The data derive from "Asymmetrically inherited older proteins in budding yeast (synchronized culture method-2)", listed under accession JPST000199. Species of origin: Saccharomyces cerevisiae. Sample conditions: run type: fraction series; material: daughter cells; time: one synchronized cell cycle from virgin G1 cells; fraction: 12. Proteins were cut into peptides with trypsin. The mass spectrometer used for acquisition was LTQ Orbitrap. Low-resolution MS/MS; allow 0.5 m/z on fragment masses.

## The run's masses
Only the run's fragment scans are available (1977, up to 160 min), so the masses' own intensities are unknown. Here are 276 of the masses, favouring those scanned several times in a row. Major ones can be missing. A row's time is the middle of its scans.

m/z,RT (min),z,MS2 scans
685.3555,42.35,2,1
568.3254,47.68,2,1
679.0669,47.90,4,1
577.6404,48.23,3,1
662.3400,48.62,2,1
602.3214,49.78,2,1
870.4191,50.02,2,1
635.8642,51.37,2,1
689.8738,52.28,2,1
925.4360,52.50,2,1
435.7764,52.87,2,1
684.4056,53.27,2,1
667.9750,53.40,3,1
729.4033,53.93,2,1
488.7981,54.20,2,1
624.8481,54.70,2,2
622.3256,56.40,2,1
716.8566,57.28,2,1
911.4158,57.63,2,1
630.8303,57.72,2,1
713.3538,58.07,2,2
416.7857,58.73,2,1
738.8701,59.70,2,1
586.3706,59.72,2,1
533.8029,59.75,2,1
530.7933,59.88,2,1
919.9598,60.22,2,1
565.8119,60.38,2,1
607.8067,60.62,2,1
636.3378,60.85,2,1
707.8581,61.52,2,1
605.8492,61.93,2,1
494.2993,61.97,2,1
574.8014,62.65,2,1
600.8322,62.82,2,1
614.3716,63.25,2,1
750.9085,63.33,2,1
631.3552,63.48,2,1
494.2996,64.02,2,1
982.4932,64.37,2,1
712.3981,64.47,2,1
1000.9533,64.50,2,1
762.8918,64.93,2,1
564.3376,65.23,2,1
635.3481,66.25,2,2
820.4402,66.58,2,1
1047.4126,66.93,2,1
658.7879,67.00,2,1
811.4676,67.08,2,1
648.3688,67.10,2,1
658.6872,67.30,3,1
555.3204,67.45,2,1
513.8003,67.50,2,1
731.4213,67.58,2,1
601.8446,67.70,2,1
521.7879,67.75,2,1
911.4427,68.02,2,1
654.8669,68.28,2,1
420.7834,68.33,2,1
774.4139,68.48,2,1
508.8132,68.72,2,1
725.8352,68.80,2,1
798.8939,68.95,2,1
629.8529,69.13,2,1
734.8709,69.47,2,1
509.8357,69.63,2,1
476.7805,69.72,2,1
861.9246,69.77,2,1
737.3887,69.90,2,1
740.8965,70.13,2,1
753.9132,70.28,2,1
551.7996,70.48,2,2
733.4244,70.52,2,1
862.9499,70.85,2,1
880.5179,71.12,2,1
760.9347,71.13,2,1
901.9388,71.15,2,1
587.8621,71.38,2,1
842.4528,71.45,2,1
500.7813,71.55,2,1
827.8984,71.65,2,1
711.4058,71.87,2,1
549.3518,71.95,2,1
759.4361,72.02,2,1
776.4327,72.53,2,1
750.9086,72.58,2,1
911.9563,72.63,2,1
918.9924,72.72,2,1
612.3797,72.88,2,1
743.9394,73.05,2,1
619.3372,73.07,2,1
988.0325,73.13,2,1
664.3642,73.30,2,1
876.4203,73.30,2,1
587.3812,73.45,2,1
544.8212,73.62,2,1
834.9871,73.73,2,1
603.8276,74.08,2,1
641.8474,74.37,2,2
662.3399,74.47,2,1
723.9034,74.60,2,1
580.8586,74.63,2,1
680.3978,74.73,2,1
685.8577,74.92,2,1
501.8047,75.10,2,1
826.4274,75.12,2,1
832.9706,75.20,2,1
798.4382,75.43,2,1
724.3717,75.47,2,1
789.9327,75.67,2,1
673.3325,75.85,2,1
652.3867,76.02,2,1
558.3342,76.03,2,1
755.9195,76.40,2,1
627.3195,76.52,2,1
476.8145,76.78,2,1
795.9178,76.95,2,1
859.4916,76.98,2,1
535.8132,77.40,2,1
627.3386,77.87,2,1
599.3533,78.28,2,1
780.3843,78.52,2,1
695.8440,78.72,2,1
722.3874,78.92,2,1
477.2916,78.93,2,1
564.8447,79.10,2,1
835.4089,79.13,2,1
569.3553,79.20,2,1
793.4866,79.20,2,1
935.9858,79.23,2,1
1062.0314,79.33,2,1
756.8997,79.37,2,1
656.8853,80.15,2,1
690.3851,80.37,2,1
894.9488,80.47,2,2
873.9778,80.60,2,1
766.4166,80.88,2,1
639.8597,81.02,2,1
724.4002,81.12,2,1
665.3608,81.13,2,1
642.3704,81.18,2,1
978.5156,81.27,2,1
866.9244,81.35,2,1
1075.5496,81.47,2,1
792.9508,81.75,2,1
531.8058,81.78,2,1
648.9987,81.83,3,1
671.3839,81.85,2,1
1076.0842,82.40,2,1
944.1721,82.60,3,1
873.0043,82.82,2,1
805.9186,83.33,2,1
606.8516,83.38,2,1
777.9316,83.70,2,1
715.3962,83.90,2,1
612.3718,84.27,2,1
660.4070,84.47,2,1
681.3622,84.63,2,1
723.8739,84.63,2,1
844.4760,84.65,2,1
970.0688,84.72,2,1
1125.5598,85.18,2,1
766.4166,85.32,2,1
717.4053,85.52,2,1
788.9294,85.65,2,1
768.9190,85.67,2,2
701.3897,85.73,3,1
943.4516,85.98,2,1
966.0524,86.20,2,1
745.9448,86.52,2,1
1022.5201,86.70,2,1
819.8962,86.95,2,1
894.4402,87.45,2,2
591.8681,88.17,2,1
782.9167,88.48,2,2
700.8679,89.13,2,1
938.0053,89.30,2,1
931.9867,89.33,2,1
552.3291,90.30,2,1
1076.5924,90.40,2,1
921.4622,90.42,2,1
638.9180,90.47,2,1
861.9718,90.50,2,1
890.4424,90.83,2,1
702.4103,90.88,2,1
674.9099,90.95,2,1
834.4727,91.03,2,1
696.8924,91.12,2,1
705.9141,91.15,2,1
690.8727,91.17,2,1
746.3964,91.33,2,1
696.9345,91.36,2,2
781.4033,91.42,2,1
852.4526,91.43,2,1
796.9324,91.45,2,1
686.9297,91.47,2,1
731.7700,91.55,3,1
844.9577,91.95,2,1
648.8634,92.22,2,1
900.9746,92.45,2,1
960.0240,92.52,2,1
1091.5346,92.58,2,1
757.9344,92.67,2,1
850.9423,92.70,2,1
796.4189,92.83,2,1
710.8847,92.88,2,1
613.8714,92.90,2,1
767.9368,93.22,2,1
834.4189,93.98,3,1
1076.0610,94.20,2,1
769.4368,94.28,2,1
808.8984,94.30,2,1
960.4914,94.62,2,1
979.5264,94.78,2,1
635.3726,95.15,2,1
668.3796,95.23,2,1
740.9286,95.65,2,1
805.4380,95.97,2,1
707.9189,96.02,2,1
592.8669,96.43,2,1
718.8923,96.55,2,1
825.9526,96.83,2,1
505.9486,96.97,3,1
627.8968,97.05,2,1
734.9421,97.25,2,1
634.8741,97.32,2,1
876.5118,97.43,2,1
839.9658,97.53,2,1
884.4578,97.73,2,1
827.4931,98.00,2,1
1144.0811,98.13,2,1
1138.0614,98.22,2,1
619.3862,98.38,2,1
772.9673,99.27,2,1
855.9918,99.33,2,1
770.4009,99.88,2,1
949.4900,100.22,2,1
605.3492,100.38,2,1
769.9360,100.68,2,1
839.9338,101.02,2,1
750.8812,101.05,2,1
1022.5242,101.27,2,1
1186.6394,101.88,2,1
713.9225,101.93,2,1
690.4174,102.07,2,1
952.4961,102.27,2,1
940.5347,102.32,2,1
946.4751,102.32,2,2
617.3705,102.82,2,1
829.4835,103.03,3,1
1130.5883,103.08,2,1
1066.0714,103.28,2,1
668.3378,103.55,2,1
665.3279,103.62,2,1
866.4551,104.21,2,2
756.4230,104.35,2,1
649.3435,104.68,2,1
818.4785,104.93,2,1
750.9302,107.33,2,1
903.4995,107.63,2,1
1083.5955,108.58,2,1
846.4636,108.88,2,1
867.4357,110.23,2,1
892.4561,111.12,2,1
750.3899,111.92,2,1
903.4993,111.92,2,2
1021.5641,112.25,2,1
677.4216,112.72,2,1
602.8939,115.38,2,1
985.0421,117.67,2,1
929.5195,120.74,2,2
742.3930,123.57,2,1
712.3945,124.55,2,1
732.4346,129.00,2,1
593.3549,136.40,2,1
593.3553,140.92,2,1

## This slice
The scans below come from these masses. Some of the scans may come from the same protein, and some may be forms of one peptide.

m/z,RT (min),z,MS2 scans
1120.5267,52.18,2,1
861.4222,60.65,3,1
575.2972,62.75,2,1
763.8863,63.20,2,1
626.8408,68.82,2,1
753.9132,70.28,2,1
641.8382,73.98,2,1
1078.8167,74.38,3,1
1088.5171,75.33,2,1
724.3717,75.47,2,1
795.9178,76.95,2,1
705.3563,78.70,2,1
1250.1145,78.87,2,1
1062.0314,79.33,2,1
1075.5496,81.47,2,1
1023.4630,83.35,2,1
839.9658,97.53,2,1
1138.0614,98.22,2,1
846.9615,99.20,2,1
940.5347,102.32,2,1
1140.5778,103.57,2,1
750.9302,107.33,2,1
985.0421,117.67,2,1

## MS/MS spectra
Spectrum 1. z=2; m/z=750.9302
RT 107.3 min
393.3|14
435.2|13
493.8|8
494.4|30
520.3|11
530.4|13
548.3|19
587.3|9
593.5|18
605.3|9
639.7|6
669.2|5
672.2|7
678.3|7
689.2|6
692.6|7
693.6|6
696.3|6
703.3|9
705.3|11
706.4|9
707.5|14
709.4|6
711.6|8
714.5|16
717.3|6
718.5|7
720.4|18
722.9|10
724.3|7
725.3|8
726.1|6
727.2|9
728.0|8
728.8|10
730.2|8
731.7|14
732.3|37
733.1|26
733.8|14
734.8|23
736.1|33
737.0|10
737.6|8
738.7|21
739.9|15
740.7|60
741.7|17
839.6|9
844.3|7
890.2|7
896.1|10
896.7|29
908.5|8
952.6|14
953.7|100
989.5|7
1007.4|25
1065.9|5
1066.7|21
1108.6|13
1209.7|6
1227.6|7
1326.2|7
Peptide: ASEFIGGVFVTLVR[Label:13C(6)] (very high)
Source protein: MYG1 protein YER156C (YER156C, P40093)
Fragment annotation: 953.7 is y9, 740.7 is y6, 494.4 is y4, 896.7 is y8, 1007.4 is b10, 1066.7 is y10, 548.3 is b5, 593.5 is y5, 741.7 is y6 isotope, 393.3 is y3, 530.4 is b5-H2O, 435.2 is b4, 1108.6 is b11, 520.3 is a5, 605.3 is b6, 839.6 is y7, 587.3 is b6-H2O, 908.5 is b9, 672.2 is y12++, 989.5 is b10-H2O

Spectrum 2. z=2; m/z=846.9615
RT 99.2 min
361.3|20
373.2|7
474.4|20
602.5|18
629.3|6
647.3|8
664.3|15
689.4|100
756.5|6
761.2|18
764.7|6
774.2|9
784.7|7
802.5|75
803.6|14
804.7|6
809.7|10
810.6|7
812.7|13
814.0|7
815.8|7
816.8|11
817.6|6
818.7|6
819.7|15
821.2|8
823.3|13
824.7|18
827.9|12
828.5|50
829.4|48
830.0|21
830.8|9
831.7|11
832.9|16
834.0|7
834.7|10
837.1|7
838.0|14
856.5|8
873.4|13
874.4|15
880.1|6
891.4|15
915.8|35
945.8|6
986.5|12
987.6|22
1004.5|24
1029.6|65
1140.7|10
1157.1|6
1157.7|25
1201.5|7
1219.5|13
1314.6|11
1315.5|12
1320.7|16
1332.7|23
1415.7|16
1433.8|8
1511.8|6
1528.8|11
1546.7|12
Peptide: LGSDYQNLLSQITIK (very high)
Source protein: NAD-specific glutamate dehydrogenase (GDH2, P33327)
Fragment annotation: 689.4 is y6, 802.5 is y7, 1029.6 is y9, 915.8 is y8, 1157.7 is y10, 1004.5 is b9, 1332.7 is b12, 987.6 is b9-NH3, 361.3 is y3, 474.4 is y4, 761.2 is b7-NH3, 602.5 is y5, 1320.7 is y11, 1415.7 is b13-H2O, 891.4 is b8, 664.3 is b6, 874.4 is b8-NH3, 838.0 is precursor-H2O++, 803.6 is y7 isotope, 1219.5 is b11, 873.4 is b8-H2O, 1546.7 is b14, 986.5 is b9-H2O, 1528.8 is b14-H2O, 1140.7 is y10-NH3, 647.3 is b6-NH3, 1433.8 is b13, 373.2 is b4

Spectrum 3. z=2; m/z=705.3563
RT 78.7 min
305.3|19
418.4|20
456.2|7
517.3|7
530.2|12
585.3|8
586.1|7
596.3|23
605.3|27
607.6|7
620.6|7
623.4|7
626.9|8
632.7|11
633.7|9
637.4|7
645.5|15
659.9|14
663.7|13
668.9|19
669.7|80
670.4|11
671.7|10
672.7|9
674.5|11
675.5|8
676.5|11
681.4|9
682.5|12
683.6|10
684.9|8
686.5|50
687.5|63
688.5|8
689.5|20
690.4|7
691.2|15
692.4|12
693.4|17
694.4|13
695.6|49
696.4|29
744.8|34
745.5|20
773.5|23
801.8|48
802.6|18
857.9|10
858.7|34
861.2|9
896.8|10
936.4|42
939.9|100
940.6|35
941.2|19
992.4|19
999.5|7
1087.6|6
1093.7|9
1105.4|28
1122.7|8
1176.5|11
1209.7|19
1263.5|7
Peptide: AESWYQQVIASK (very high)
Source protein: Cell division cycle protein CDT1 (TAH11, P47112)
Fragment annotation: 669.7 is y11++, 936.4 is y8, 1105.4 is b9, 605.3 is y10++, 773.5 is y7, 418.4 is y4, 305.3 is y3, 992.4 is b8, 1209.7 is y10, 645.5 is y6, 1176.5 is b10, 1122.7 is y9, 1263.5 is b11, 637.4 is b5, 517.3 is y5, 456.2 is b4-H2O, 1087.6 is b9-H2O

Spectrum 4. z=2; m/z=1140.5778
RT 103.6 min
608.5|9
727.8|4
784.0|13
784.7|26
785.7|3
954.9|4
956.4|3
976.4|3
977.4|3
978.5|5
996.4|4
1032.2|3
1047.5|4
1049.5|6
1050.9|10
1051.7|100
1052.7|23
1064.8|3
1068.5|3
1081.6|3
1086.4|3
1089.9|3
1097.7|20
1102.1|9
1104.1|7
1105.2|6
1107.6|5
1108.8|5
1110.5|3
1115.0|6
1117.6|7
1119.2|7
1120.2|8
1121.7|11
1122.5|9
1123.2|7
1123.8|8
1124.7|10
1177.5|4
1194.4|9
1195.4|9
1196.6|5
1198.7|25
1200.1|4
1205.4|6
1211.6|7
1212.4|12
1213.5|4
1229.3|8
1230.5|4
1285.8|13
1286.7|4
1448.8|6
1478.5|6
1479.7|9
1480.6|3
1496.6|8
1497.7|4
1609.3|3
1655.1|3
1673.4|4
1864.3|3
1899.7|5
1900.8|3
Peptide: none found

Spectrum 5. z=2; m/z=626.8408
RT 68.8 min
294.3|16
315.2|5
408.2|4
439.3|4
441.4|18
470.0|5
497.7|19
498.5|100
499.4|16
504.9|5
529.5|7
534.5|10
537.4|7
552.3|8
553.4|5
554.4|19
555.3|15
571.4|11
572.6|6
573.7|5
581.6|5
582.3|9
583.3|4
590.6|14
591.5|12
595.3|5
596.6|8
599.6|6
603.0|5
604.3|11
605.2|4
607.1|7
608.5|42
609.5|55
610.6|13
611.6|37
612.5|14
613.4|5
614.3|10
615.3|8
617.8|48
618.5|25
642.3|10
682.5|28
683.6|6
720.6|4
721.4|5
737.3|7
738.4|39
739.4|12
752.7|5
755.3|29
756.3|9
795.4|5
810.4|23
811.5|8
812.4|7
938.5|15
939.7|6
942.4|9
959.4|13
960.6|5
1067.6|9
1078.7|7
Peptide: ANEQQAIGFLR[Label:13C(6)] (very high)
Source protein: ATP-dependent helicase NAM7 (NAM7, P30771)
Fragment annotation: 498.5 is y4, 617.8 is precursor-H2O++, 738.4 is b7-NH3, 611.6 is y5, 755.3 is b7, 682.5 is y6, 810.4 is y7, 554.4 is b5-NH3, 441.4 is y3, 294.3 is y2, 499.4 is y4 isotope, 938.5 is y8, 612.5 is y5 isotope, 959.4 is b9, 739.4 is b7-NH3 isotope, 571.4 is b5, 534.5 is y9++, 642.3 is b6, 1067.6 is y9, 756.3 is b7 isotope, 942.4 is b9-NH3, 811.5 is y7 isotope, 737.3 is b7-H2O, 939.7 is y8 isotope, 683.6 is y6 isotope, 470.0 is y8++, 795.4 is b8-NH3, 960.6 is b9 isotope, 315.2 is b3

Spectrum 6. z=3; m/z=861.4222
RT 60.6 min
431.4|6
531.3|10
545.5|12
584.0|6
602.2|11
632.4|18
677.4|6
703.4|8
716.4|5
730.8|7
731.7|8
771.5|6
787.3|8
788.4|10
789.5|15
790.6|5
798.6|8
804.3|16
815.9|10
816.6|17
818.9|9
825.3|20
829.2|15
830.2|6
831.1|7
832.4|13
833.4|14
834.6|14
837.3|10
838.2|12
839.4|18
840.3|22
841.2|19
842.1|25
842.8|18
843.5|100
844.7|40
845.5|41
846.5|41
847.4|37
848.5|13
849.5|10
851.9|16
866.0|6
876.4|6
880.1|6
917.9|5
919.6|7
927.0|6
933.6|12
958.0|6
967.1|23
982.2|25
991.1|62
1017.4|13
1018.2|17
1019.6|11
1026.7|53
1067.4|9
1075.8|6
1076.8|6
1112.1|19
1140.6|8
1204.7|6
Peptide: AVSSSVAPTTSSVSTSTVETASNAGQR (high)
Source protein: Temperature shock-inducible protein 1 (TIP1, P27654)
Fragment annotation: 991.1 is y20++, 1026.7 is y21++, 967.1 is b21-H2O++, 825.3 is b18++, 1112.1 is b24++, 632.4 is y6, 816.6 is b18-H2O++, 804.3 is y8, 545.5 is y5, 933.6 is y19-H2O++ or y9, 602.2 is b7, 1019.6 is b22++, 531.3 is b6, 787.3 is y8-NH3, 1140.6 is b25++, 703.4 is y7, 1204.7 is b26++, 431.4 is y4, 716.4 is b16-H2O++

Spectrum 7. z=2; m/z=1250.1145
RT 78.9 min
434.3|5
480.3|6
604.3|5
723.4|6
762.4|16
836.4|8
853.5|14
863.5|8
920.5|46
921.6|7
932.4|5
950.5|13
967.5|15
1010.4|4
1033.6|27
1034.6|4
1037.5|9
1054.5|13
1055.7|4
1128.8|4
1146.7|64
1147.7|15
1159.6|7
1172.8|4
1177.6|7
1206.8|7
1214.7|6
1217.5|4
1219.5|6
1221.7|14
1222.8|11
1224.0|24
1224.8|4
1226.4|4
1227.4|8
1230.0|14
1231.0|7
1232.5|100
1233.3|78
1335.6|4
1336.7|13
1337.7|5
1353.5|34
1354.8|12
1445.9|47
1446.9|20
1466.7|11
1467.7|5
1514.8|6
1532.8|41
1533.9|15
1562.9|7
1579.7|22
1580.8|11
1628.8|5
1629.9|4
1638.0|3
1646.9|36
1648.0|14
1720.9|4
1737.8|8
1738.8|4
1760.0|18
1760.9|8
Peptide: HNNNPYLNSPSDILGTGTGIASTR (very high)
Source protein: Serine/threonine-protein kinase PTK2/STK2 (PTK2, P47116)
Fragment annotation: 1146.7 is y12, 1445.9 is y15, 920.5 is y10, 1532.8 is y16, 1646.9 is y17, 1353.5 is b12, 1033.6 is y11, 1579.7 is b14, 1446.9 is y15 isotope, 1760.0 is y18, 762.4 is y8, 967.5 is b8, 1533.9 is y16 isotope, 1147.7 is y12 isotope, 853.5 is b7, 1648.0 is y17 isotope, 1221.7 is b11-NH3, 1336.7 is b12-NH3, 950.5 is b8-NH3, 1054.5 is b9, 1466.7 is b13, 1222.8 is b11-NH3 isotope, 1580.8 is b14 isotope, 1037.5 is b9-NH3, 1737.8 is b16, 836.4 is b7-NH3, 863.5 is y9, 1760.9 is y18 isotope, 1562.9 is b14-NH3, 921.6 is y10 isotope, 480.3 is b4, 1514.8 is y16-H2O, 1628.8 is y17-H2O, 434.3 is y4, 1337.7 is b12-NH3 isotope, 1467.7 is b13 isotope, 604.3 is y6, 1335.6 is b12-H2O, 1055.7 is b9 isotope, 1034.6 is y11 isotope, 1128.8 is y12-H2O, 1720.9 is b16-NH3, 1738.8 is b16 isotope

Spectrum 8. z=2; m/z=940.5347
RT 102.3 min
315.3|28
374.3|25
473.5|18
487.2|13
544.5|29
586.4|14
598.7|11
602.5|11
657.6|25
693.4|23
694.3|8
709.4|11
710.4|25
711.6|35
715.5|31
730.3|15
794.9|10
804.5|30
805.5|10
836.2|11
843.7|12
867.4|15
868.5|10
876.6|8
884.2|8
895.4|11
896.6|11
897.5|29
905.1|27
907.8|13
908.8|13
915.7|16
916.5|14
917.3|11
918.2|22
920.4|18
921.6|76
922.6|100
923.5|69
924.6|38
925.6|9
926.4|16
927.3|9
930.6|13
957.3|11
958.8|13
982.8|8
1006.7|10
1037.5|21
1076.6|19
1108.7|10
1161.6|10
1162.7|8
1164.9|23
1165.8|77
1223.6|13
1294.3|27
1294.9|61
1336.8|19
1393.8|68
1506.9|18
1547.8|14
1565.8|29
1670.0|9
Peptide: IPYIVEGANLFITQPAK[Label:13C(6)] (very high)
Source protein: NAD-specific glutamate dehydrogenase (GDH2, P33327)
Fragment annotation: 1165.8 is y11, 1393.8 is y13, 1294.9 is y12, 715.5 is b6, 374.3 is b3, 1037.5 is y9, 1506.9 is y14, 586.4 is b5, 487.2 is b4, 957.3 is b9, 1108.7 is y10, 1670.0 is y15, 884.2 is y16++

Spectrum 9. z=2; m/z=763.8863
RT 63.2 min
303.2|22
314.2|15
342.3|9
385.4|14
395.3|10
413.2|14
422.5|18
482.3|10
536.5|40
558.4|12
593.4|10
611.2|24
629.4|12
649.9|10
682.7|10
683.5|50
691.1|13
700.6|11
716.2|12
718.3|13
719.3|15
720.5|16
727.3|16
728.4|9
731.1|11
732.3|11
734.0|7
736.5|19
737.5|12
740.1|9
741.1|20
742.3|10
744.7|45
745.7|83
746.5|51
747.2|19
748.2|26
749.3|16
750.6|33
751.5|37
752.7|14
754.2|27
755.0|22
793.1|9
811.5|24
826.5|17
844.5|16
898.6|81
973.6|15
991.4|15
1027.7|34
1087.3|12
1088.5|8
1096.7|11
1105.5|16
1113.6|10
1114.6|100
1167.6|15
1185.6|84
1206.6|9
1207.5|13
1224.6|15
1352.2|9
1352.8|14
Peptide: GGGGIASESQFNLQR[Label:13C(6)] (very high)
Source protein: Pre-mRNA-splicing factor PRP11 (PRP11, Q07350)
Fragment annotation: 1114.6 is y9, 1185.6 is y10, 898.6 is y7, 683.5 is y5, 536.5 is y4, 1027.7 is y8, 611.2 is b8-H2O, 811.5 is y6, 422.5 is y3, 826.5 is b10-H2O, 844.5 is b10, 1105.5 is b12, 314.2 is a5, 991.4 is b11, 973.6 is b11-H2O, 385.4 is a6, 413.2 is b6, 629.4 is b8, 716.2 is b9, 1096.7 is y9-H2O, 593.4 is y10++, 395.3 is b6-H2O, 649.9 is y11++, 482.3 is b7-H2O, 342.3 is b5

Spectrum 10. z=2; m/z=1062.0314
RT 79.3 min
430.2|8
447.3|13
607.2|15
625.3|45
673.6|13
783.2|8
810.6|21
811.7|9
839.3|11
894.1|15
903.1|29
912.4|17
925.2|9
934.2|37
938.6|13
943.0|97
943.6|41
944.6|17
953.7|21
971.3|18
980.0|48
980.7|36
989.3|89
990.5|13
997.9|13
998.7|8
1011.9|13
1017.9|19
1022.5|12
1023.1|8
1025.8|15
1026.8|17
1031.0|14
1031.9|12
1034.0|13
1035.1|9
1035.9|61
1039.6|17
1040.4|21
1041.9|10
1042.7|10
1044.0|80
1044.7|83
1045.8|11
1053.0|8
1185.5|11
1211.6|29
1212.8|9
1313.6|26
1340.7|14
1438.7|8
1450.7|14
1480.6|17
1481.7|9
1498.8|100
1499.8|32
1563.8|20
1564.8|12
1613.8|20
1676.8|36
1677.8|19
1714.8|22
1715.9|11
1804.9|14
Peptide: THGLTDGTEC[Carbamidomethyl]LQHLIQTAK (very high)
Source protein: Myosin-2 (MYO2, P19524)
Fragment annotation: 1498.8 is y13, 943.0 is y17++, 989.3 is b18++, 625.3 is b6, 934.2 is y17-H2O++, 1676.8 is b15, 1499.8 is y13 isotope, 1211.6 is y10, 903.1 is b16++, 1313.6 is b12, 1714.8 is y15, 810.6 is y7, 953.7 is b17++, 1613.8 is y14, 1563.8 is b14, 1677.8 is b15 isotope, 912.4 is b9, 607.2 is b6-H2O, 1804.9 is b16, 1340.7 is y11, 1450.7 is b13, 938.6 is y8, 447.3 is y4, 1564.8 is b14 isotope, 1185.5 is b11, 1715.9 is y15 isotope, 1212.8 is y10 isotope, 811.7 is y7 isotope, 430.2 is y4-NH3, 1053.0 is precursor-H2O++

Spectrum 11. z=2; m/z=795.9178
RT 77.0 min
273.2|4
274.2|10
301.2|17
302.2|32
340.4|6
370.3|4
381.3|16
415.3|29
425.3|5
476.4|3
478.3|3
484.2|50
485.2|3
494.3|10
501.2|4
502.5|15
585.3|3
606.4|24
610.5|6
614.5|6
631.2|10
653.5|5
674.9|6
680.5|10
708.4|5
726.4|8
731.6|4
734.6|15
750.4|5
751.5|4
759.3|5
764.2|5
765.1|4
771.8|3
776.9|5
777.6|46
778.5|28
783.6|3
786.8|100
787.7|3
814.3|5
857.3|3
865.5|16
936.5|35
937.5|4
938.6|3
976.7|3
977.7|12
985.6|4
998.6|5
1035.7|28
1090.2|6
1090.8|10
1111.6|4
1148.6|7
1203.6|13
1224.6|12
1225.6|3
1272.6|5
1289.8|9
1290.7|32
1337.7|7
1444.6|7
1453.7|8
Peptide: HYSIIYNDVLGYK[Label:13C(6)] (very high)
Source protein: Glucose N-acetyltransferase 1 (GNT1, Q12096)
Fragment annotation: 786.8 is precursor-H2O++, 777.6 is b6, 1290.7 is y11, 778.5 is b6 isotope, 301.2 is b2, 1203.6 is y10, 977.7 is y8, 1090.8 is y9, 1453.7 is y12, 614.5 is b5, 1272.6 is y11-H2O, 759.3 is b6-H2O, 370.3 is b3-H2O, 501.2 is b4, 273.2 is a2, 585.3 is y5

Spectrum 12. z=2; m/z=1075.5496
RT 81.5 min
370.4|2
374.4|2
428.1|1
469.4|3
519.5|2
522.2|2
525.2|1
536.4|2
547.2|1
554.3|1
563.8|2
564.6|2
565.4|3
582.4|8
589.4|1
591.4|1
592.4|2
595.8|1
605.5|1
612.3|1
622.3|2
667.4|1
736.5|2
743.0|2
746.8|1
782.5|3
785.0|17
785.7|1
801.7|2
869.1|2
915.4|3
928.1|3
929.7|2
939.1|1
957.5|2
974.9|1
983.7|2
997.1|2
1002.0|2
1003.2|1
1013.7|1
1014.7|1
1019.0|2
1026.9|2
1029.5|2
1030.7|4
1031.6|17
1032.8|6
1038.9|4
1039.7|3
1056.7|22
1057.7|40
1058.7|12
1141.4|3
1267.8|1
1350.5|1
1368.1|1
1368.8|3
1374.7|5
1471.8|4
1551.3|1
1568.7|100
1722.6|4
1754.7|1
Peptide: IPGQSVPPPNSFFPQEPSPK (high)
Source protein: Flippase kinase 1 (FPK1, P53739)
Fragment annotation: 1568.7 is y14, 1057.7 is b11-NH3, 1056.7 is b11-H2O, 785.0 is y14++, 1058.7 is b11-NH3 isotope, 582.4 is b6, 1374.7 is y12, 1471.8 is y13, 1368.8 is b13, 782.5 is y7, 565.4 is b6-NH3, 929.7 is y8

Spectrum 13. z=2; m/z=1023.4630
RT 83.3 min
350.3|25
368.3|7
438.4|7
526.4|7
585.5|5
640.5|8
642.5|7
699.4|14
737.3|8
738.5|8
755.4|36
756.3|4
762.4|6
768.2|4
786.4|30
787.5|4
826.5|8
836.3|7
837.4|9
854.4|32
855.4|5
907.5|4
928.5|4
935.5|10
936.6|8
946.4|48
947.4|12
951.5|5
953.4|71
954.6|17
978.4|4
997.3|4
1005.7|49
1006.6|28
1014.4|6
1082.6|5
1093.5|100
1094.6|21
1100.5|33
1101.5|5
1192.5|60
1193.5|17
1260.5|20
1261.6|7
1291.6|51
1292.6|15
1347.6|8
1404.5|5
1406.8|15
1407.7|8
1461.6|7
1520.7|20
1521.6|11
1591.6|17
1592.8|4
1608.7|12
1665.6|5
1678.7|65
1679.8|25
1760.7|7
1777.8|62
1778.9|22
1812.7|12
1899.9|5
Peptide: HMVSANDVVFC[Carbamidomethyl]SGGFGFSK (very high)
Source protein: Fumarate reductase 1 (FRD1, P32614)
Fragment annotation: 1093.5 is y10, 953.4 is b9, 1678.7 is y16, 1777.8 is y17, 1192.5 is y11, 1291.6 is y12, 946.4 is y9, 755.4 is b7, 1100.5 is b10, 854.4 is b8, 786.4 is y8, 350.3 is b3-H2O, 1679.8 is y16 isotope, 1778.9 is y17 isotope, 1094.6 is y10 isotope, 1260.5 is b11, 1520.7 is y14, 1591.6 is y15, 954.6 is b9 isotope, 1193.5 is y11 isotope, 1406.8 is y13, 1292.6 is y12 isotope, 699.4 is y7, 1608.7 is b15, 1812.7 is b17, 947.4 is y9 isotope, 1521.6 is y14 isotope, 935.5 is b9-H2O, 837.4 is b8-NH3, 1407.7 is y13 isotope, 826.5 is a8, 737.3 is b7-H2O, 1347.6 is b12, 836.3 is b8-H2O, 368.3 is b3, 1261.6 is b11 isotope, 1760.7 is y17-NH3, 642.5 is y6, 526.4 is b5, 1461.6 is b14, 1014.4 is precursor-H2O++, 1665.6 is b16, 1404.5 is b13, 1082.6 is b10-H2O, 855.4 is b8 isotope, 1101.5 is b10 isotope, 1899.9 is b18, 787.5 is y8 isotope, 1592.8 is y15 isotope, 928.5 is y9-H2O, 756.3 is b7 isotope

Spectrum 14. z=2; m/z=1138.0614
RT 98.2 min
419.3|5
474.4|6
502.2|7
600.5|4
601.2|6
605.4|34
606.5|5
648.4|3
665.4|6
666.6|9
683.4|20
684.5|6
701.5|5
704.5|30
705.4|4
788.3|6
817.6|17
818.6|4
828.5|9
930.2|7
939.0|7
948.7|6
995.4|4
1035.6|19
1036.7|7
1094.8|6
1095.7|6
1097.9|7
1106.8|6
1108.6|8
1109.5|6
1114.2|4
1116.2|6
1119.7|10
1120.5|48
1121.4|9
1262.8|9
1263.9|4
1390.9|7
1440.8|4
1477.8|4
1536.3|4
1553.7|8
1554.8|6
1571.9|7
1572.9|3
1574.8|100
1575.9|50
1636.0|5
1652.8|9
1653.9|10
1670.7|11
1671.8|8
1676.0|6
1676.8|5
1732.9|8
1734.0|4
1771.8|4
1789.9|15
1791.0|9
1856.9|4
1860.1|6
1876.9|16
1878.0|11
Peptide: GGANVSGGTPSQLNSMIVGEMLR (very high)
Source protein: Uncharacterized protein YER152C (YER152C, P10356)
Fragment annotation: 1574.8 is y14, 1575.9 is y14 isotope, 605.4 is y5, 704.5 is y6, 683.4 is b9-H2O, 1035.6 is y9, 817.6 is y7, 1876.9 is y18, 1789.9 is y17, 1878.0 is y18 isotope, 1670.7 is b18, 1653.9 is b18-NH3, 1262.8 is y11, 1652.8 is b18-H2O, 1791.0 is y17 isotope, 1671.8 is b18 isotope, 1732.9 is y16, 1108.6 is b13-H2O, 1553.7 is b17-H2O, 939.0 is y18++, 1036.7 is y9 isotope, 1571.9 is b17, 1390.9 is y12, 948.7 is y8, 1676.0 is y15, 606.5 is y5 isotope, 701.5 is b9, 419.3 is y3, 1856.9 is b20, 1771.8 is y17-H2O, 995.4 is b12-H2O, 1734.0 is y16 isotope, 1440.8 is b16-H2O, 818.6 is y7 isotope, 1263.9 is y11 isotope, 600.5 is b8, 705.4 is y6 isotope, 1477.8 is y13, 1572.9 is b17 isotope

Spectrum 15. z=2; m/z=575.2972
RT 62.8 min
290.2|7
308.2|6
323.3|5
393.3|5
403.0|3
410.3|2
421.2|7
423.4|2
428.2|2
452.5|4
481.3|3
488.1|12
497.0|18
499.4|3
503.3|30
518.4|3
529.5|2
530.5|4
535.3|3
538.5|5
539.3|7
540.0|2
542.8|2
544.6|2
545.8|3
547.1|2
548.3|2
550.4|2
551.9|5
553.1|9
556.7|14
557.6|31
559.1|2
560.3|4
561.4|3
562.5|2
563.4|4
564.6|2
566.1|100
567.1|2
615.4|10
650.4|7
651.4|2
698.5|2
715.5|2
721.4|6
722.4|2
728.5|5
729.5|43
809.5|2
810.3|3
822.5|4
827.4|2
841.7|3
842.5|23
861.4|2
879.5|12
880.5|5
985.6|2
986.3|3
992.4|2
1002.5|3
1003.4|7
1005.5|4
Peptide: GSYINYEGLK[Label:13C(6)] (very high)
Source protein: Vacuolar transporter chaperone complex subunit 2 (VTC2, P43585)
Fragment annotation: 566.1 is precursor-H2O++, 729.5 is y6, 503.3 is y8++, 842.5 is y7, 615.4 is y5, 421.2 is b4, 290.2 is b3-H2O, 308.2 is b3, 393.3 is a4, 323.3 is y3, 1005.5 is y8, 535.3 is b5, 518.4 is b5-NH3, 810.3 is b7-NH3, 809.5 is b7-H2O, 698.5 is b6, 827.4 is b7

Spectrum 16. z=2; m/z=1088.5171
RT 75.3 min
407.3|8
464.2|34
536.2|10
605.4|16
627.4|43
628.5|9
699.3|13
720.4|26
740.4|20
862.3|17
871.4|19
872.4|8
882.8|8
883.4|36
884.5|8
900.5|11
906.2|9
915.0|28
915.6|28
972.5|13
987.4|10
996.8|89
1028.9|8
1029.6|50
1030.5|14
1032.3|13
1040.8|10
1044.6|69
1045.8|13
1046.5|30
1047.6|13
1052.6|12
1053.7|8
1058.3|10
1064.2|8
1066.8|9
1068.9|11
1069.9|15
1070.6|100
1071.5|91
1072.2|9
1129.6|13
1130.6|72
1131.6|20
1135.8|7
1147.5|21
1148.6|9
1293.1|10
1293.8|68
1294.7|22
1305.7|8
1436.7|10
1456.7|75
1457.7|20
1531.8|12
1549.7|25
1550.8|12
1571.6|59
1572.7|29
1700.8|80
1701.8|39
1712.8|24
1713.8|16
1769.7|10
Peptide: IAYKEDYYTGTMIYGPYK (very high)
Source protein: Leucine--tRNA ligase, cytoplasmic (CDC60, P26637)
Fragment annotation: 996.8 is y16++, 1700.8 is y14, 1456.7 is y12, 1130.6 is y10, 1293.8 is y11, 1571.6 is y13, 1029.6 is y9, 627.4 is y5, 1701.8 is y14 isotope, 883.4 is b7, 464.2 is y4, 1046.5 is b8, 1572.7 is y13 isotope, 915.0 is y15++, 720.4 is b6, 1549.7 is b13, 1712.8 is b14, 1294.7 is y11 isotope, 1147.5 is b9, 1457.7 is y12 isotope, 740.4 is y6, 1131.6 is y10 isotope, 871.4 is y7, 605.4 is b5, 1713.8 is b14 isotope, 1030.5 is y9 isotope, 1047.6 is b8 isotope, 1129.6 is b9-H2O, 972.5 is y8, 1550.8 is b13 isotope, 1531.8 is b13-H2O, 1436.7 is b12, 1769.7 is b15, 987.4 is y16-H2O++, 628.5 is y5 isotope, 1148.6 is b9 isotope, 884.5 is b7 isotope, 872.4 is y7 isotope, 1305.7 is b11, 407.3 is y3

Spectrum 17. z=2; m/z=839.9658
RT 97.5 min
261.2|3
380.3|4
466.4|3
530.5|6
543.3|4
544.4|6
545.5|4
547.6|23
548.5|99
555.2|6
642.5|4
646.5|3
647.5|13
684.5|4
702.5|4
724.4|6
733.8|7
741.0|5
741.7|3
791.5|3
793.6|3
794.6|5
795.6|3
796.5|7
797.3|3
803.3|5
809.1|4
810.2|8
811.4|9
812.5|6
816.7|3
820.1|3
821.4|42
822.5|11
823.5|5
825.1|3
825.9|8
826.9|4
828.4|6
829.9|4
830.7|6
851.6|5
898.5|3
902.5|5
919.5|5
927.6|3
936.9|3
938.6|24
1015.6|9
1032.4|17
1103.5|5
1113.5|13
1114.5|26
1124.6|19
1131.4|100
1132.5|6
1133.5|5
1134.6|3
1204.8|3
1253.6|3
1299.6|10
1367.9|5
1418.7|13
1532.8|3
Peptide: unassigned

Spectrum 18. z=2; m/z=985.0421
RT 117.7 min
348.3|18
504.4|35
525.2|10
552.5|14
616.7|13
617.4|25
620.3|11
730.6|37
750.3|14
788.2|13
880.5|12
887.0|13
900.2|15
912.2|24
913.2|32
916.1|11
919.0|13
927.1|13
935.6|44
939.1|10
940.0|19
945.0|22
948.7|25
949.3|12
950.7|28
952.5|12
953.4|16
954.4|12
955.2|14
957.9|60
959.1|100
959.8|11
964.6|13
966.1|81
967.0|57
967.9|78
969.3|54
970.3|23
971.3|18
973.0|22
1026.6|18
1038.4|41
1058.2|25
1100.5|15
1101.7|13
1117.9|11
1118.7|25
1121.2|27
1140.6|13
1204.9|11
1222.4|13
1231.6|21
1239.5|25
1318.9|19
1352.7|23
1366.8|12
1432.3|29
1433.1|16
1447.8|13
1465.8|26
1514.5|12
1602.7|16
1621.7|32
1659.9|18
Peptide: VPLGGINSLC[Carbamidomethyl]EVLLGVSNK (very high)
Source protein: Pre-rRNA-processing protein RIX1 (RIX1, P38883)
Fragment annotation: 935.6 is y18++, 730.6 is y7, 504.4 is y5, 1621.7 is b16, 1465.8 is b14, 1118.7 is y10, 1239.5 is b12, 617.4 is y6, 1352.7 is b13, 1231.6 is y11, 1318.9 is y12, 348.3 is y3, 1659.9 is y16, 1602.7 is y15, 1140.6 is b11, 1447.8 is b14-H2O, 887.0 is y17++, 616.7 is y11++

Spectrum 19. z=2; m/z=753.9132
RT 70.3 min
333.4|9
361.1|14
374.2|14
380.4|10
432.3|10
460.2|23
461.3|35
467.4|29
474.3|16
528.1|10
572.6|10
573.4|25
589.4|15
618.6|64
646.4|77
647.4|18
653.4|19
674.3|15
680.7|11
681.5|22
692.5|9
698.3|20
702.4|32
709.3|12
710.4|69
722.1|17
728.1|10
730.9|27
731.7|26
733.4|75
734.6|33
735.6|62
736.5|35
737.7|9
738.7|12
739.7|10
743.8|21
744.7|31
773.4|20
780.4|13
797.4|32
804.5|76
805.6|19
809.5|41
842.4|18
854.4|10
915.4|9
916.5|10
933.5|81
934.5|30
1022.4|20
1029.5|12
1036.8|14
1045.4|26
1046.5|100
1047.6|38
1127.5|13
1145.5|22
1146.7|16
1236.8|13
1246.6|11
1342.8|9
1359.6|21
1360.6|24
Peptide: AAQAENIVGSVSNLK[Label:13C(6)] (very high)
Source protein: SEH-associated protein 4 (SEA4, P38164)
Fragment annotation: 710.4 is y7, 809.5 is y8, 797.4 is b8, 744.7 is precursor-H2O++, 467.4 is y4, 698.3 is b7, 1022.4 is b11-H2O, 653.4 is y6, 1036.8 is y10, 1127.5 is b12, 780.4 is b8-NH3, 1236.8 is y12, 380.4 is y3, 854.4 is b9, 692.5 is y7-H2O

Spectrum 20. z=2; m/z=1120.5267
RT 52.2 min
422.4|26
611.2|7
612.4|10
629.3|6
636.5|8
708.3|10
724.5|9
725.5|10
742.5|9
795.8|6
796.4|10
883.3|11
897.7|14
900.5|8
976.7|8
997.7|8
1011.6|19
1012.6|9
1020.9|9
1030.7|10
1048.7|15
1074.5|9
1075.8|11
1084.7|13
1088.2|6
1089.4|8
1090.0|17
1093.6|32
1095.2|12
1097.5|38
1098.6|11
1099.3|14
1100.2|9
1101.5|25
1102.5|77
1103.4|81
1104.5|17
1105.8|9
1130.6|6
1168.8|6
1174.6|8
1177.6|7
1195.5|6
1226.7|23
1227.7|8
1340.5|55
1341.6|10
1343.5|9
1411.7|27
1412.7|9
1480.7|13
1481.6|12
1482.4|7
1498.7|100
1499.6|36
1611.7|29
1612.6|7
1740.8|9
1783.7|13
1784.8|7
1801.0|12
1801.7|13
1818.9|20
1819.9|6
Peptide: ISNANEISANTNNTC[Carbamidomethyl]TISTSK (very high)
Source protein: SWI/SNF global transcription activator complex subunit SWP82 (SWP82, P43554)
Fragment annotation: 1498.7 is y14, 1340.5 is y12, 1097.5 is b11-H2O, 1499.6 is y14 isotope, 1611.7 is y15, 1411.7 is y13, 422.4 is y4, 1226.7 is y11, 1818.9 is b17, 1011.6 is y9, 897.7 is y8, 1480.7 is y14-H2O, 1801.0 is b17-H2O, 1481.6 is y14-H2O isotope, 883.3 is b9-NH3, 1341.6 is y12 isotope, 796.4 is y7, 725.5 is b7-NH3, 612.4 is b6-NH3, 1020.9 is y19++, 724.5 is b7-H2O, 1012.6 is y9 isotope, 1412.7 is y13 isotope, 1740.8 is y16, 742.5 is b7, 1343.5 is b13, 636.5 is y6, 997.7 is b10-NH3, 900.5 is b9, 1227.7 is y11 isotope, 1612.6 is y15 isotope, 611.2 is b6-H2O, 629.3 is b6, 1819.9 is b17 isotope

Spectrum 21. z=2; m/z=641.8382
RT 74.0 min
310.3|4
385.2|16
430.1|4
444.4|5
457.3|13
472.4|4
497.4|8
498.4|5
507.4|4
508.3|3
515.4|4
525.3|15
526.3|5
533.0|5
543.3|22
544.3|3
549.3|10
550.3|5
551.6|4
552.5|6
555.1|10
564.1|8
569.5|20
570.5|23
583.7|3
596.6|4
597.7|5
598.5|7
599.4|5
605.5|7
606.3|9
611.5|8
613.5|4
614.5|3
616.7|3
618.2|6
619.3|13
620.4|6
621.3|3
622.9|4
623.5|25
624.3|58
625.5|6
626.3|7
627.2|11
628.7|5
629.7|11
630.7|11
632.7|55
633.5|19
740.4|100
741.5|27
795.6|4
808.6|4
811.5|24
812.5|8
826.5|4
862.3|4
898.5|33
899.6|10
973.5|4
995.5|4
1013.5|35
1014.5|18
Peptide: VGIDSAPSVFYK (very high)
Source protein: Enolase-related protein 1 (ERR1, P0CX10) (or a close relative)
Fragment annotation: 740.4 is y6, 632.7 is precursor-H2O++, 1013.5 is y9, 898.5 is y8, 741.5 is y6 isotope, 811.5 is y7, 543.3 is b6, 1014.5 is y9 isotope, 385.2 is b4, 525.3 is b6-H2O, 457.3 is y3, 899.6 is y8 isotope, 564.1 is y10++, 812.5 is y7 isotope, 626.3 is y5-NH3, 526.3 is b6-H2O isotope, 826.5 is b9, 973.5 is b10, 995.5 is y9-H2O, 310.3 is y2, 544.3 is b6 isotope

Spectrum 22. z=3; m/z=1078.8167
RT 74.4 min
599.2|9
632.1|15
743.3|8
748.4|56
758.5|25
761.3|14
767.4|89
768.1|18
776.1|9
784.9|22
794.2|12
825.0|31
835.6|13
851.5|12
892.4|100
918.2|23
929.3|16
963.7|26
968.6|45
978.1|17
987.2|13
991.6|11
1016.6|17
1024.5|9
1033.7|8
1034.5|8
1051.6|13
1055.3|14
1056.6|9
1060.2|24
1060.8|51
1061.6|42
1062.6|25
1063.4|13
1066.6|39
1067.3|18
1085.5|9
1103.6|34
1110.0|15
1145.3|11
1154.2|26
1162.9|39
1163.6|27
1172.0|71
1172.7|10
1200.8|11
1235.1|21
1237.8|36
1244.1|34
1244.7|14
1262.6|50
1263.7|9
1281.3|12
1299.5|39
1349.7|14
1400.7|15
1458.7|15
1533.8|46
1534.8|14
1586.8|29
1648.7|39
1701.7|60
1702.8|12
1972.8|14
Peptide: HNFGMSSPASSPVTWDPSSPSSVGSPTSGSGSR (very high)
Source protein: Protein PEA2 (PEA2, P40091)
Fragment annotation: 892.4 is y10, 767.4 is y17++, 1172.0 is b23++, 1701.7 is b16, 748.4 is y8, 1262.6 is y14, 1533.8 is y17, 968.6 is y20++, 1299.5 is b13, 1066.6 is y22++, 1648.7 is y18, 1237.8 is y26++, 1244.1 is b25++, 1103.6 is b11, 825.0 is y18++, 1586.8 is b15, 758.5 is y17-H2O++, 918.2 is y19++, 1235.1 is b25-H2O++, 978.1 is b19-H2O++, 929.3 is b9, 1458.7 is b30++, 632.1 is y14++, 1400.7 is b14, 1110.0 is y23++, 1972.8 is b19, 1534.8 is y17 isotope, 761.3 is b7, 1349.7 is y15, 987.2 is b19++, 1702.8 is b16 isotope, 794.2 is b15++, 1281.3 is y27++, 851.5 is b16++, 1200.8 is b24++, 991.6 is y11, 1263.7 is y14 isotope, 1085.5 is b11-H2O, 743.3 is b7-H2O

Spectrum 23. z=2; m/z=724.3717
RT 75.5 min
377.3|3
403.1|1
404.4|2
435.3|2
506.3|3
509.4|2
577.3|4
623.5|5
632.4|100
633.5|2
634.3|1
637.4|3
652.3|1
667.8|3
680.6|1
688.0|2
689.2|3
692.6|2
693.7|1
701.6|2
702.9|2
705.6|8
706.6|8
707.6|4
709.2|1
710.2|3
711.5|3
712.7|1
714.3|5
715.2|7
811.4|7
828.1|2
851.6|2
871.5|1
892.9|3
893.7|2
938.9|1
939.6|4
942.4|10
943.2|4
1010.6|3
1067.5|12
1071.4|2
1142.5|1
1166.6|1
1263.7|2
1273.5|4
Peptide: IAPVGAQSFAEAMR (very high)
Source protein: Enolase-related protein 1 (ERR1, P0CX10) (or a close relative)
Fragment annotation: 632.4 is y12++, 1067.5 is y10, 942.4 is b10, 706.6 is b8-H2O, 811.4 is y7, 623.5 is y12-H2O++, 577.3 is y5, 939.6 is y8, 637.4 is b7, 1010.6 is y9, 377.3 is y3, 667.8 is y13++, 506.3 is y4, 1263.7 is y12, 871.5 is b9

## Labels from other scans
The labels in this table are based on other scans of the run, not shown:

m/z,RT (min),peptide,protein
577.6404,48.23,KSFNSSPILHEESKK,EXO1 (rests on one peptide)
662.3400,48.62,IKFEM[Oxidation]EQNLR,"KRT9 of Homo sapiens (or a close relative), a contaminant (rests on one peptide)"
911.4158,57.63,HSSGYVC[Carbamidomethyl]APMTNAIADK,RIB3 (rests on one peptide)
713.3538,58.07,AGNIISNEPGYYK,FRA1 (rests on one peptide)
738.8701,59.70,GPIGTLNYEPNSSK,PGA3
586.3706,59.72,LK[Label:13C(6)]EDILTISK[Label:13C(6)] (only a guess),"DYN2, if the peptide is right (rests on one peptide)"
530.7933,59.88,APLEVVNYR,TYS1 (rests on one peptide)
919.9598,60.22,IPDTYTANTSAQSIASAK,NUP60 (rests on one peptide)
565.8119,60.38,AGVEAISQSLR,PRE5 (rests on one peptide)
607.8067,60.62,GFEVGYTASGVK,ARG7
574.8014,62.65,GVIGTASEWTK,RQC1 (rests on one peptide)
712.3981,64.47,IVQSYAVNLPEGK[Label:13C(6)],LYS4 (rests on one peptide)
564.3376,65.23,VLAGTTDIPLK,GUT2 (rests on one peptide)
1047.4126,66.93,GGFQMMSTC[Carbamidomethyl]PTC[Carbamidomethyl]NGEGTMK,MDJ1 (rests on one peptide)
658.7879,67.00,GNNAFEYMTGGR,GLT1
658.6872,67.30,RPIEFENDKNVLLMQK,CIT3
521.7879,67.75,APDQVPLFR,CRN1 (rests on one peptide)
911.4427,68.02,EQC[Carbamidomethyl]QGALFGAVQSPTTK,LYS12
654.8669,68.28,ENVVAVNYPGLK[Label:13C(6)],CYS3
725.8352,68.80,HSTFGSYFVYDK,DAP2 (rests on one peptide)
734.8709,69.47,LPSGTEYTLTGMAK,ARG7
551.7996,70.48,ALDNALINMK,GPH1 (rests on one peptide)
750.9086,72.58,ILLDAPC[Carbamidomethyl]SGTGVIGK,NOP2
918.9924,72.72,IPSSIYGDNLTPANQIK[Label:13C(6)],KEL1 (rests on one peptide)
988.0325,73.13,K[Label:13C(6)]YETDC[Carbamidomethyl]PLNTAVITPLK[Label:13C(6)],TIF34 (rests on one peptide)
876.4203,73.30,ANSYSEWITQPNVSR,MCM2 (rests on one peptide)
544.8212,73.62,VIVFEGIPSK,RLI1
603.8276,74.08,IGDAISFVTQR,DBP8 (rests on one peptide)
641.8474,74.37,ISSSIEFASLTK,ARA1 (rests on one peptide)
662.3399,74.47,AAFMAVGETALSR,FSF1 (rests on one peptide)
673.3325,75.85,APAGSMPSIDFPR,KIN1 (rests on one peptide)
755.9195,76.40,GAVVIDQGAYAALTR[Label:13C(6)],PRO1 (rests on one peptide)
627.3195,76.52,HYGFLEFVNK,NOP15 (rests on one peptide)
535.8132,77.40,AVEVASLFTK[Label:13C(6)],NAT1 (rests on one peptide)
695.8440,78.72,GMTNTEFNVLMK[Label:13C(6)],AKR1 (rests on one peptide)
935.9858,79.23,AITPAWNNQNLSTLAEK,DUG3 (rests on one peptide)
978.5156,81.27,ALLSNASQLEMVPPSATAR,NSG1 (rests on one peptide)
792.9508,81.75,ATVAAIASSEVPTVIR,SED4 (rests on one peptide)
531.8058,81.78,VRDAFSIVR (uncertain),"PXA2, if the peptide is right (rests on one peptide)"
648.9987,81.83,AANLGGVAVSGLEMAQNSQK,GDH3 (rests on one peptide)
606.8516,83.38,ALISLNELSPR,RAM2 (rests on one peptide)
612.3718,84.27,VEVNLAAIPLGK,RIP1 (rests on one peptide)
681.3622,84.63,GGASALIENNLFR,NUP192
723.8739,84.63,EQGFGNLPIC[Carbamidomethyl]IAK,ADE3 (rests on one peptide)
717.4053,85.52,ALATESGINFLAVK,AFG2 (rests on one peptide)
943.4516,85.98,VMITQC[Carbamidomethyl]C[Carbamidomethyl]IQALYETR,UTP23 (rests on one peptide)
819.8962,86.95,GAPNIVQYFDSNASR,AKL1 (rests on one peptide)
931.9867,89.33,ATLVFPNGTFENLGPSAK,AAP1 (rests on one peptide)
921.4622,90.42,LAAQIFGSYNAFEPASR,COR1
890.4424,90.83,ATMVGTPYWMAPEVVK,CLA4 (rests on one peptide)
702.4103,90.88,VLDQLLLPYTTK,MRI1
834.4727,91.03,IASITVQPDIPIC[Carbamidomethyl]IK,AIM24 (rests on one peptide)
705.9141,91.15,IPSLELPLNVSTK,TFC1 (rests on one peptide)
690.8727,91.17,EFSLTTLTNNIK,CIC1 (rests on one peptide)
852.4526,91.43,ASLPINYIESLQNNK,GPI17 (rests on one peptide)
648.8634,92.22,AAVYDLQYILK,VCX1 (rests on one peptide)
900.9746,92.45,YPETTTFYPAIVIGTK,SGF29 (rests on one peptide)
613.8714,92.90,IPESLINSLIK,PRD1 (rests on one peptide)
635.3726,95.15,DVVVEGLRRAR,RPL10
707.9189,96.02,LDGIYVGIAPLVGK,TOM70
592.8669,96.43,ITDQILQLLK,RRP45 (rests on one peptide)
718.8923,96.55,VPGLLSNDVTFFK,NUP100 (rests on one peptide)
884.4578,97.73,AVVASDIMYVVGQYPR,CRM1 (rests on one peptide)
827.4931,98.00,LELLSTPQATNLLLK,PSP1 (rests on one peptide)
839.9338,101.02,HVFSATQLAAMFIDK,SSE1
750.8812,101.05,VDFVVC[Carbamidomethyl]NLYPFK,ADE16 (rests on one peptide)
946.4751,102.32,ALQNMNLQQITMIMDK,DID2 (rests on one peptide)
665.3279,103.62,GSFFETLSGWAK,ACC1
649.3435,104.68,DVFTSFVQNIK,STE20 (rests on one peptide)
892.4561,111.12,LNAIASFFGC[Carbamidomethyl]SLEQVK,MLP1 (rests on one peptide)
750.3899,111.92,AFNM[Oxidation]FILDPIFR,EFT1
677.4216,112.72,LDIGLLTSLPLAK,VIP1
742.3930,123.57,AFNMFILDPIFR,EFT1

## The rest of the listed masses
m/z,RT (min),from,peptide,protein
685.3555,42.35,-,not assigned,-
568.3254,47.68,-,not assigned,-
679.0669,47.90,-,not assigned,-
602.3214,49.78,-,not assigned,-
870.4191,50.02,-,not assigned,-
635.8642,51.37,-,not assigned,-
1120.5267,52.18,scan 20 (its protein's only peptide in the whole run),ISNANEISANTNNTC[Carbamidomethyl]TISTSK,SWP82 (rests on one peptide)
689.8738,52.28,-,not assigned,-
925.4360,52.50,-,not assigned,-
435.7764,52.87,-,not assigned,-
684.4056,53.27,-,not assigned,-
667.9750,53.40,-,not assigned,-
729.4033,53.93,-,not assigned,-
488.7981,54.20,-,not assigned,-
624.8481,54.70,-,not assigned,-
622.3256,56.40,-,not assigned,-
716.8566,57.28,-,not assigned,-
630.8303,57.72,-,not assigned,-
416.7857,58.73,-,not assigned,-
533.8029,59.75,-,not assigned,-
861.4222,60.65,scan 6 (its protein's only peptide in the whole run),AVSSSVAPTTSSVSTSTVETASNAGQR,TIP1 (rests on one peptide)
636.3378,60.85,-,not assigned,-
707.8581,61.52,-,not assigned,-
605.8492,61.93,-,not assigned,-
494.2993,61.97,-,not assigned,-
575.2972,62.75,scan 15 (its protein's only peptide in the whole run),GSYINYEGLK[Label:13C(6)],VTC2 (rests on one peptide)
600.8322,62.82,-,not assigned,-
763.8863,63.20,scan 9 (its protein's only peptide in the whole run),GGGGIASESQFNLQR[Label:13C(6)],PRP11 (rests on one peptide)
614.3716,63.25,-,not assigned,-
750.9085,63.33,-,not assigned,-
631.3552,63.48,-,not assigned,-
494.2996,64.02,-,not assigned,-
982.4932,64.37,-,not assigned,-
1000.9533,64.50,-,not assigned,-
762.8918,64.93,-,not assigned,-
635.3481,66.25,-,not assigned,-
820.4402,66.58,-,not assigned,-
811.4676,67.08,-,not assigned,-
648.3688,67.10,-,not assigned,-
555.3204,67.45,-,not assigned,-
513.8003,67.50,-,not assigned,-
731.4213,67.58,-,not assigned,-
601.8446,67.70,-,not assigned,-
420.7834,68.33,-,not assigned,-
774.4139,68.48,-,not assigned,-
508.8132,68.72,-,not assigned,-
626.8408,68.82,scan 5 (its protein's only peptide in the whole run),ANEQQAIGFLR[Label:13C(6)],NAM7 (rests on one peptide)
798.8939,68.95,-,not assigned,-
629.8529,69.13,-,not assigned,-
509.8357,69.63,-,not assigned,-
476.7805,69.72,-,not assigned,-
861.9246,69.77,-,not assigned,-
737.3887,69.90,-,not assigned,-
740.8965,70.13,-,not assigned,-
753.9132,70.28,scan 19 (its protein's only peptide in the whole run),AAQAENIVGSVSNLK[Label:13C(6)],SEA4 (rests on one peptide)
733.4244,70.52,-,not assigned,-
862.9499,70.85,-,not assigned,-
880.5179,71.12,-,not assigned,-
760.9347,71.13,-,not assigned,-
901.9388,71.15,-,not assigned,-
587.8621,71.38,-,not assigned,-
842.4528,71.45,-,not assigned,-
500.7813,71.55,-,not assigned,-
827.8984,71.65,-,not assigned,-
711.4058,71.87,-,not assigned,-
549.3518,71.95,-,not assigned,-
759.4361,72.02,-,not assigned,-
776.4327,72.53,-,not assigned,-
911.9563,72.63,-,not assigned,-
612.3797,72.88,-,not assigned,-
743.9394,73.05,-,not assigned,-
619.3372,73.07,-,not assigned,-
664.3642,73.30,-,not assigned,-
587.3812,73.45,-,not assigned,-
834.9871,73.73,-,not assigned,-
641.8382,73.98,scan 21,VGIDSAPSVFYK,ERR1 (or a close relative)
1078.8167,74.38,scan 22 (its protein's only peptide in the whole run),HNFGMSSPASSPVTWDPSSPSSVGSPTSGSGSR,PEA2 (rests on one peptide)
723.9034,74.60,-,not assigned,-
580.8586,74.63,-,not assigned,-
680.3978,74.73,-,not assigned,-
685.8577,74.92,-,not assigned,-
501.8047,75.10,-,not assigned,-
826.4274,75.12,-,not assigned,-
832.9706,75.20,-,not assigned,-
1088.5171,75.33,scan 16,IAYKEDYYTGTMIYGPYK,CDC60
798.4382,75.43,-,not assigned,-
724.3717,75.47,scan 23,IAPVGAQSFAEAMR,ERR1 (or a close relative)
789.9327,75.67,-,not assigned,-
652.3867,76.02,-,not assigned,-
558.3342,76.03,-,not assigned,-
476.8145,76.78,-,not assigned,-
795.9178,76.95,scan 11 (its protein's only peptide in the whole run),HYSIIYNDVLGYK[Label:13C(6)],GNT1 (rests on one peptide)
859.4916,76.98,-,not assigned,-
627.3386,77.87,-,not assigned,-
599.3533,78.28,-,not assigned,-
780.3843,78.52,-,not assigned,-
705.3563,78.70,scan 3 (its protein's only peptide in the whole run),AESWYQQVIASK,TAH11 (rests on one peptide)
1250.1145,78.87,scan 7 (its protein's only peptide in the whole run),HNNNPYLNSPSDILGTGTGIASTR,PTK2 (rests on one peptide)
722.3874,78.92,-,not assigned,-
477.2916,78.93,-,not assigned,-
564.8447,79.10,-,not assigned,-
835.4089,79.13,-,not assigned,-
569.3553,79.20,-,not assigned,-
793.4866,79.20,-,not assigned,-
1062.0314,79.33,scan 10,THGLTDGTEC[Carbamidomethyl]LQHLIQTAK,MYO2
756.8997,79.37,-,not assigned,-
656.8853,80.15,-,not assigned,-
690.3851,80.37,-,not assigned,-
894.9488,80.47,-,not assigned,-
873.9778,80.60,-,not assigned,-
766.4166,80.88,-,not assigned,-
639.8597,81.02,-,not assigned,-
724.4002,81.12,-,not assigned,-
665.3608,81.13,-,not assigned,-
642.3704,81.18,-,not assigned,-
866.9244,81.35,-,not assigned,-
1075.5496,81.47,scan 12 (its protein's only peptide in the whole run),IPGQSVPPPNSFFPQEPSPK,FPK1 (rests on one peptide)
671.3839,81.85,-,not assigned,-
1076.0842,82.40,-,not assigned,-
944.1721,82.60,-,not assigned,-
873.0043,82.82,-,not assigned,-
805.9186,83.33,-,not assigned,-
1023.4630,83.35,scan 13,HMVSANDVVFC[Carbamidomethyl]SGGFGFSK,FRD1
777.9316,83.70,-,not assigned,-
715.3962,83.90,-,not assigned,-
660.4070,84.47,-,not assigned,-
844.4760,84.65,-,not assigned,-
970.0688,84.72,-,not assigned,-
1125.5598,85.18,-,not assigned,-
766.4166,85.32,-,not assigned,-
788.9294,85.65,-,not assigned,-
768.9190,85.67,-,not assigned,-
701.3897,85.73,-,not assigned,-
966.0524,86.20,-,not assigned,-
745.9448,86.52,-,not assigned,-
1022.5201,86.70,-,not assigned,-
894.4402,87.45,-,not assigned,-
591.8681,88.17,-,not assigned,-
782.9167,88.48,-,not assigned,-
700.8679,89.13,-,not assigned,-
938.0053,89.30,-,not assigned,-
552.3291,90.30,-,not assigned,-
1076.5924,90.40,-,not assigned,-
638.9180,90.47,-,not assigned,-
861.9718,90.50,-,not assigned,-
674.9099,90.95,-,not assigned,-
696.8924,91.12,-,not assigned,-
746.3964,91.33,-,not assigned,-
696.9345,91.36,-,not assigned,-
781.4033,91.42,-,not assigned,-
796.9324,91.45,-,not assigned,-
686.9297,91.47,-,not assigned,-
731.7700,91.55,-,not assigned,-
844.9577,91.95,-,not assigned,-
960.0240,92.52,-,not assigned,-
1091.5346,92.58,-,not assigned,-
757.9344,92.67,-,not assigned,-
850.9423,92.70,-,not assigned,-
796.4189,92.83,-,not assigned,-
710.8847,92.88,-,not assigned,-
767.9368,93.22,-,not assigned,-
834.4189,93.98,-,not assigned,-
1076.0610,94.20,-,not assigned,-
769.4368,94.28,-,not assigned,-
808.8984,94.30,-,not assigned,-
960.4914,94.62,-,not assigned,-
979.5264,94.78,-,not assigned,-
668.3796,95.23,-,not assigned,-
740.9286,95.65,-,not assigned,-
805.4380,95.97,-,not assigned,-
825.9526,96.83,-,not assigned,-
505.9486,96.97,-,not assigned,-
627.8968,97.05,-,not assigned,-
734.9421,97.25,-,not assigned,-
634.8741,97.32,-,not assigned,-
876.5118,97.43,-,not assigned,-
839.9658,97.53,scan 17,not assigned,-
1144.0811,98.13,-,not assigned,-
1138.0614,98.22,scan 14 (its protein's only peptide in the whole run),GGANVSGGTPSQLNSMIVGEMLR,YER152C (rests on one peptide)
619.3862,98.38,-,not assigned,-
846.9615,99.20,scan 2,LGSDYQNLLSQITIK,GDH2
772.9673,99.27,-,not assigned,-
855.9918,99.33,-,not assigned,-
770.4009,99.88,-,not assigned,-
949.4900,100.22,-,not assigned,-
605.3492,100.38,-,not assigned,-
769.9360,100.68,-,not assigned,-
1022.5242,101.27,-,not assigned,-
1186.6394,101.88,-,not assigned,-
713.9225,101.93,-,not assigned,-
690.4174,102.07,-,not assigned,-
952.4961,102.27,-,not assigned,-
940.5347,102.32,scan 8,IPYIVEGANLFITQPAK[Label:13C(6)],GDH2
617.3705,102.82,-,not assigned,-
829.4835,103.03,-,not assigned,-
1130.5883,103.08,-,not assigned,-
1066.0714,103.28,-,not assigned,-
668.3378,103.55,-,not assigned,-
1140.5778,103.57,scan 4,not assigned,-
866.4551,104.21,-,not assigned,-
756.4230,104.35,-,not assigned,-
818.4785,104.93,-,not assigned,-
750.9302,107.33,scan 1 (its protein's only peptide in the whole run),ASEFIGGVFVTLVR[Label:13C(6)],YER156C (rests on one peptide)
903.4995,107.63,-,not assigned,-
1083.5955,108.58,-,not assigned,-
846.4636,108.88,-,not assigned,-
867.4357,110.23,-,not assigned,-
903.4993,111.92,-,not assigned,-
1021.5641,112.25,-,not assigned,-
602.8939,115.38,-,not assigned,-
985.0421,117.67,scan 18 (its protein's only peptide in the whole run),VPLGGINSLC[Carbamidomethyl]EVLLGVSNK,RIX1 (rests on one peptide)
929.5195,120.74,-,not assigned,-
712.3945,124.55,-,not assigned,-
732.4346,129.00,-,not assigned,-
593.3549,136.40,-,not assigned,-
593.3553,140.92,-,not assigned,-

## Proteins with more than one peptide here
- Scans 2 and 8: 2 peptides of NAD-specific glutamate dehydrogenase (GDH2, P33327). These scans cover residues 405-419 and 885-901 of its 1092 residues.
- Scans 21 and 23: 2 peptides of Enolase-related protein 1 (ERR1, P0CX10). These scans cover residues 172-185 and 244-255 of its 437 residues. Each could also come from a close relative.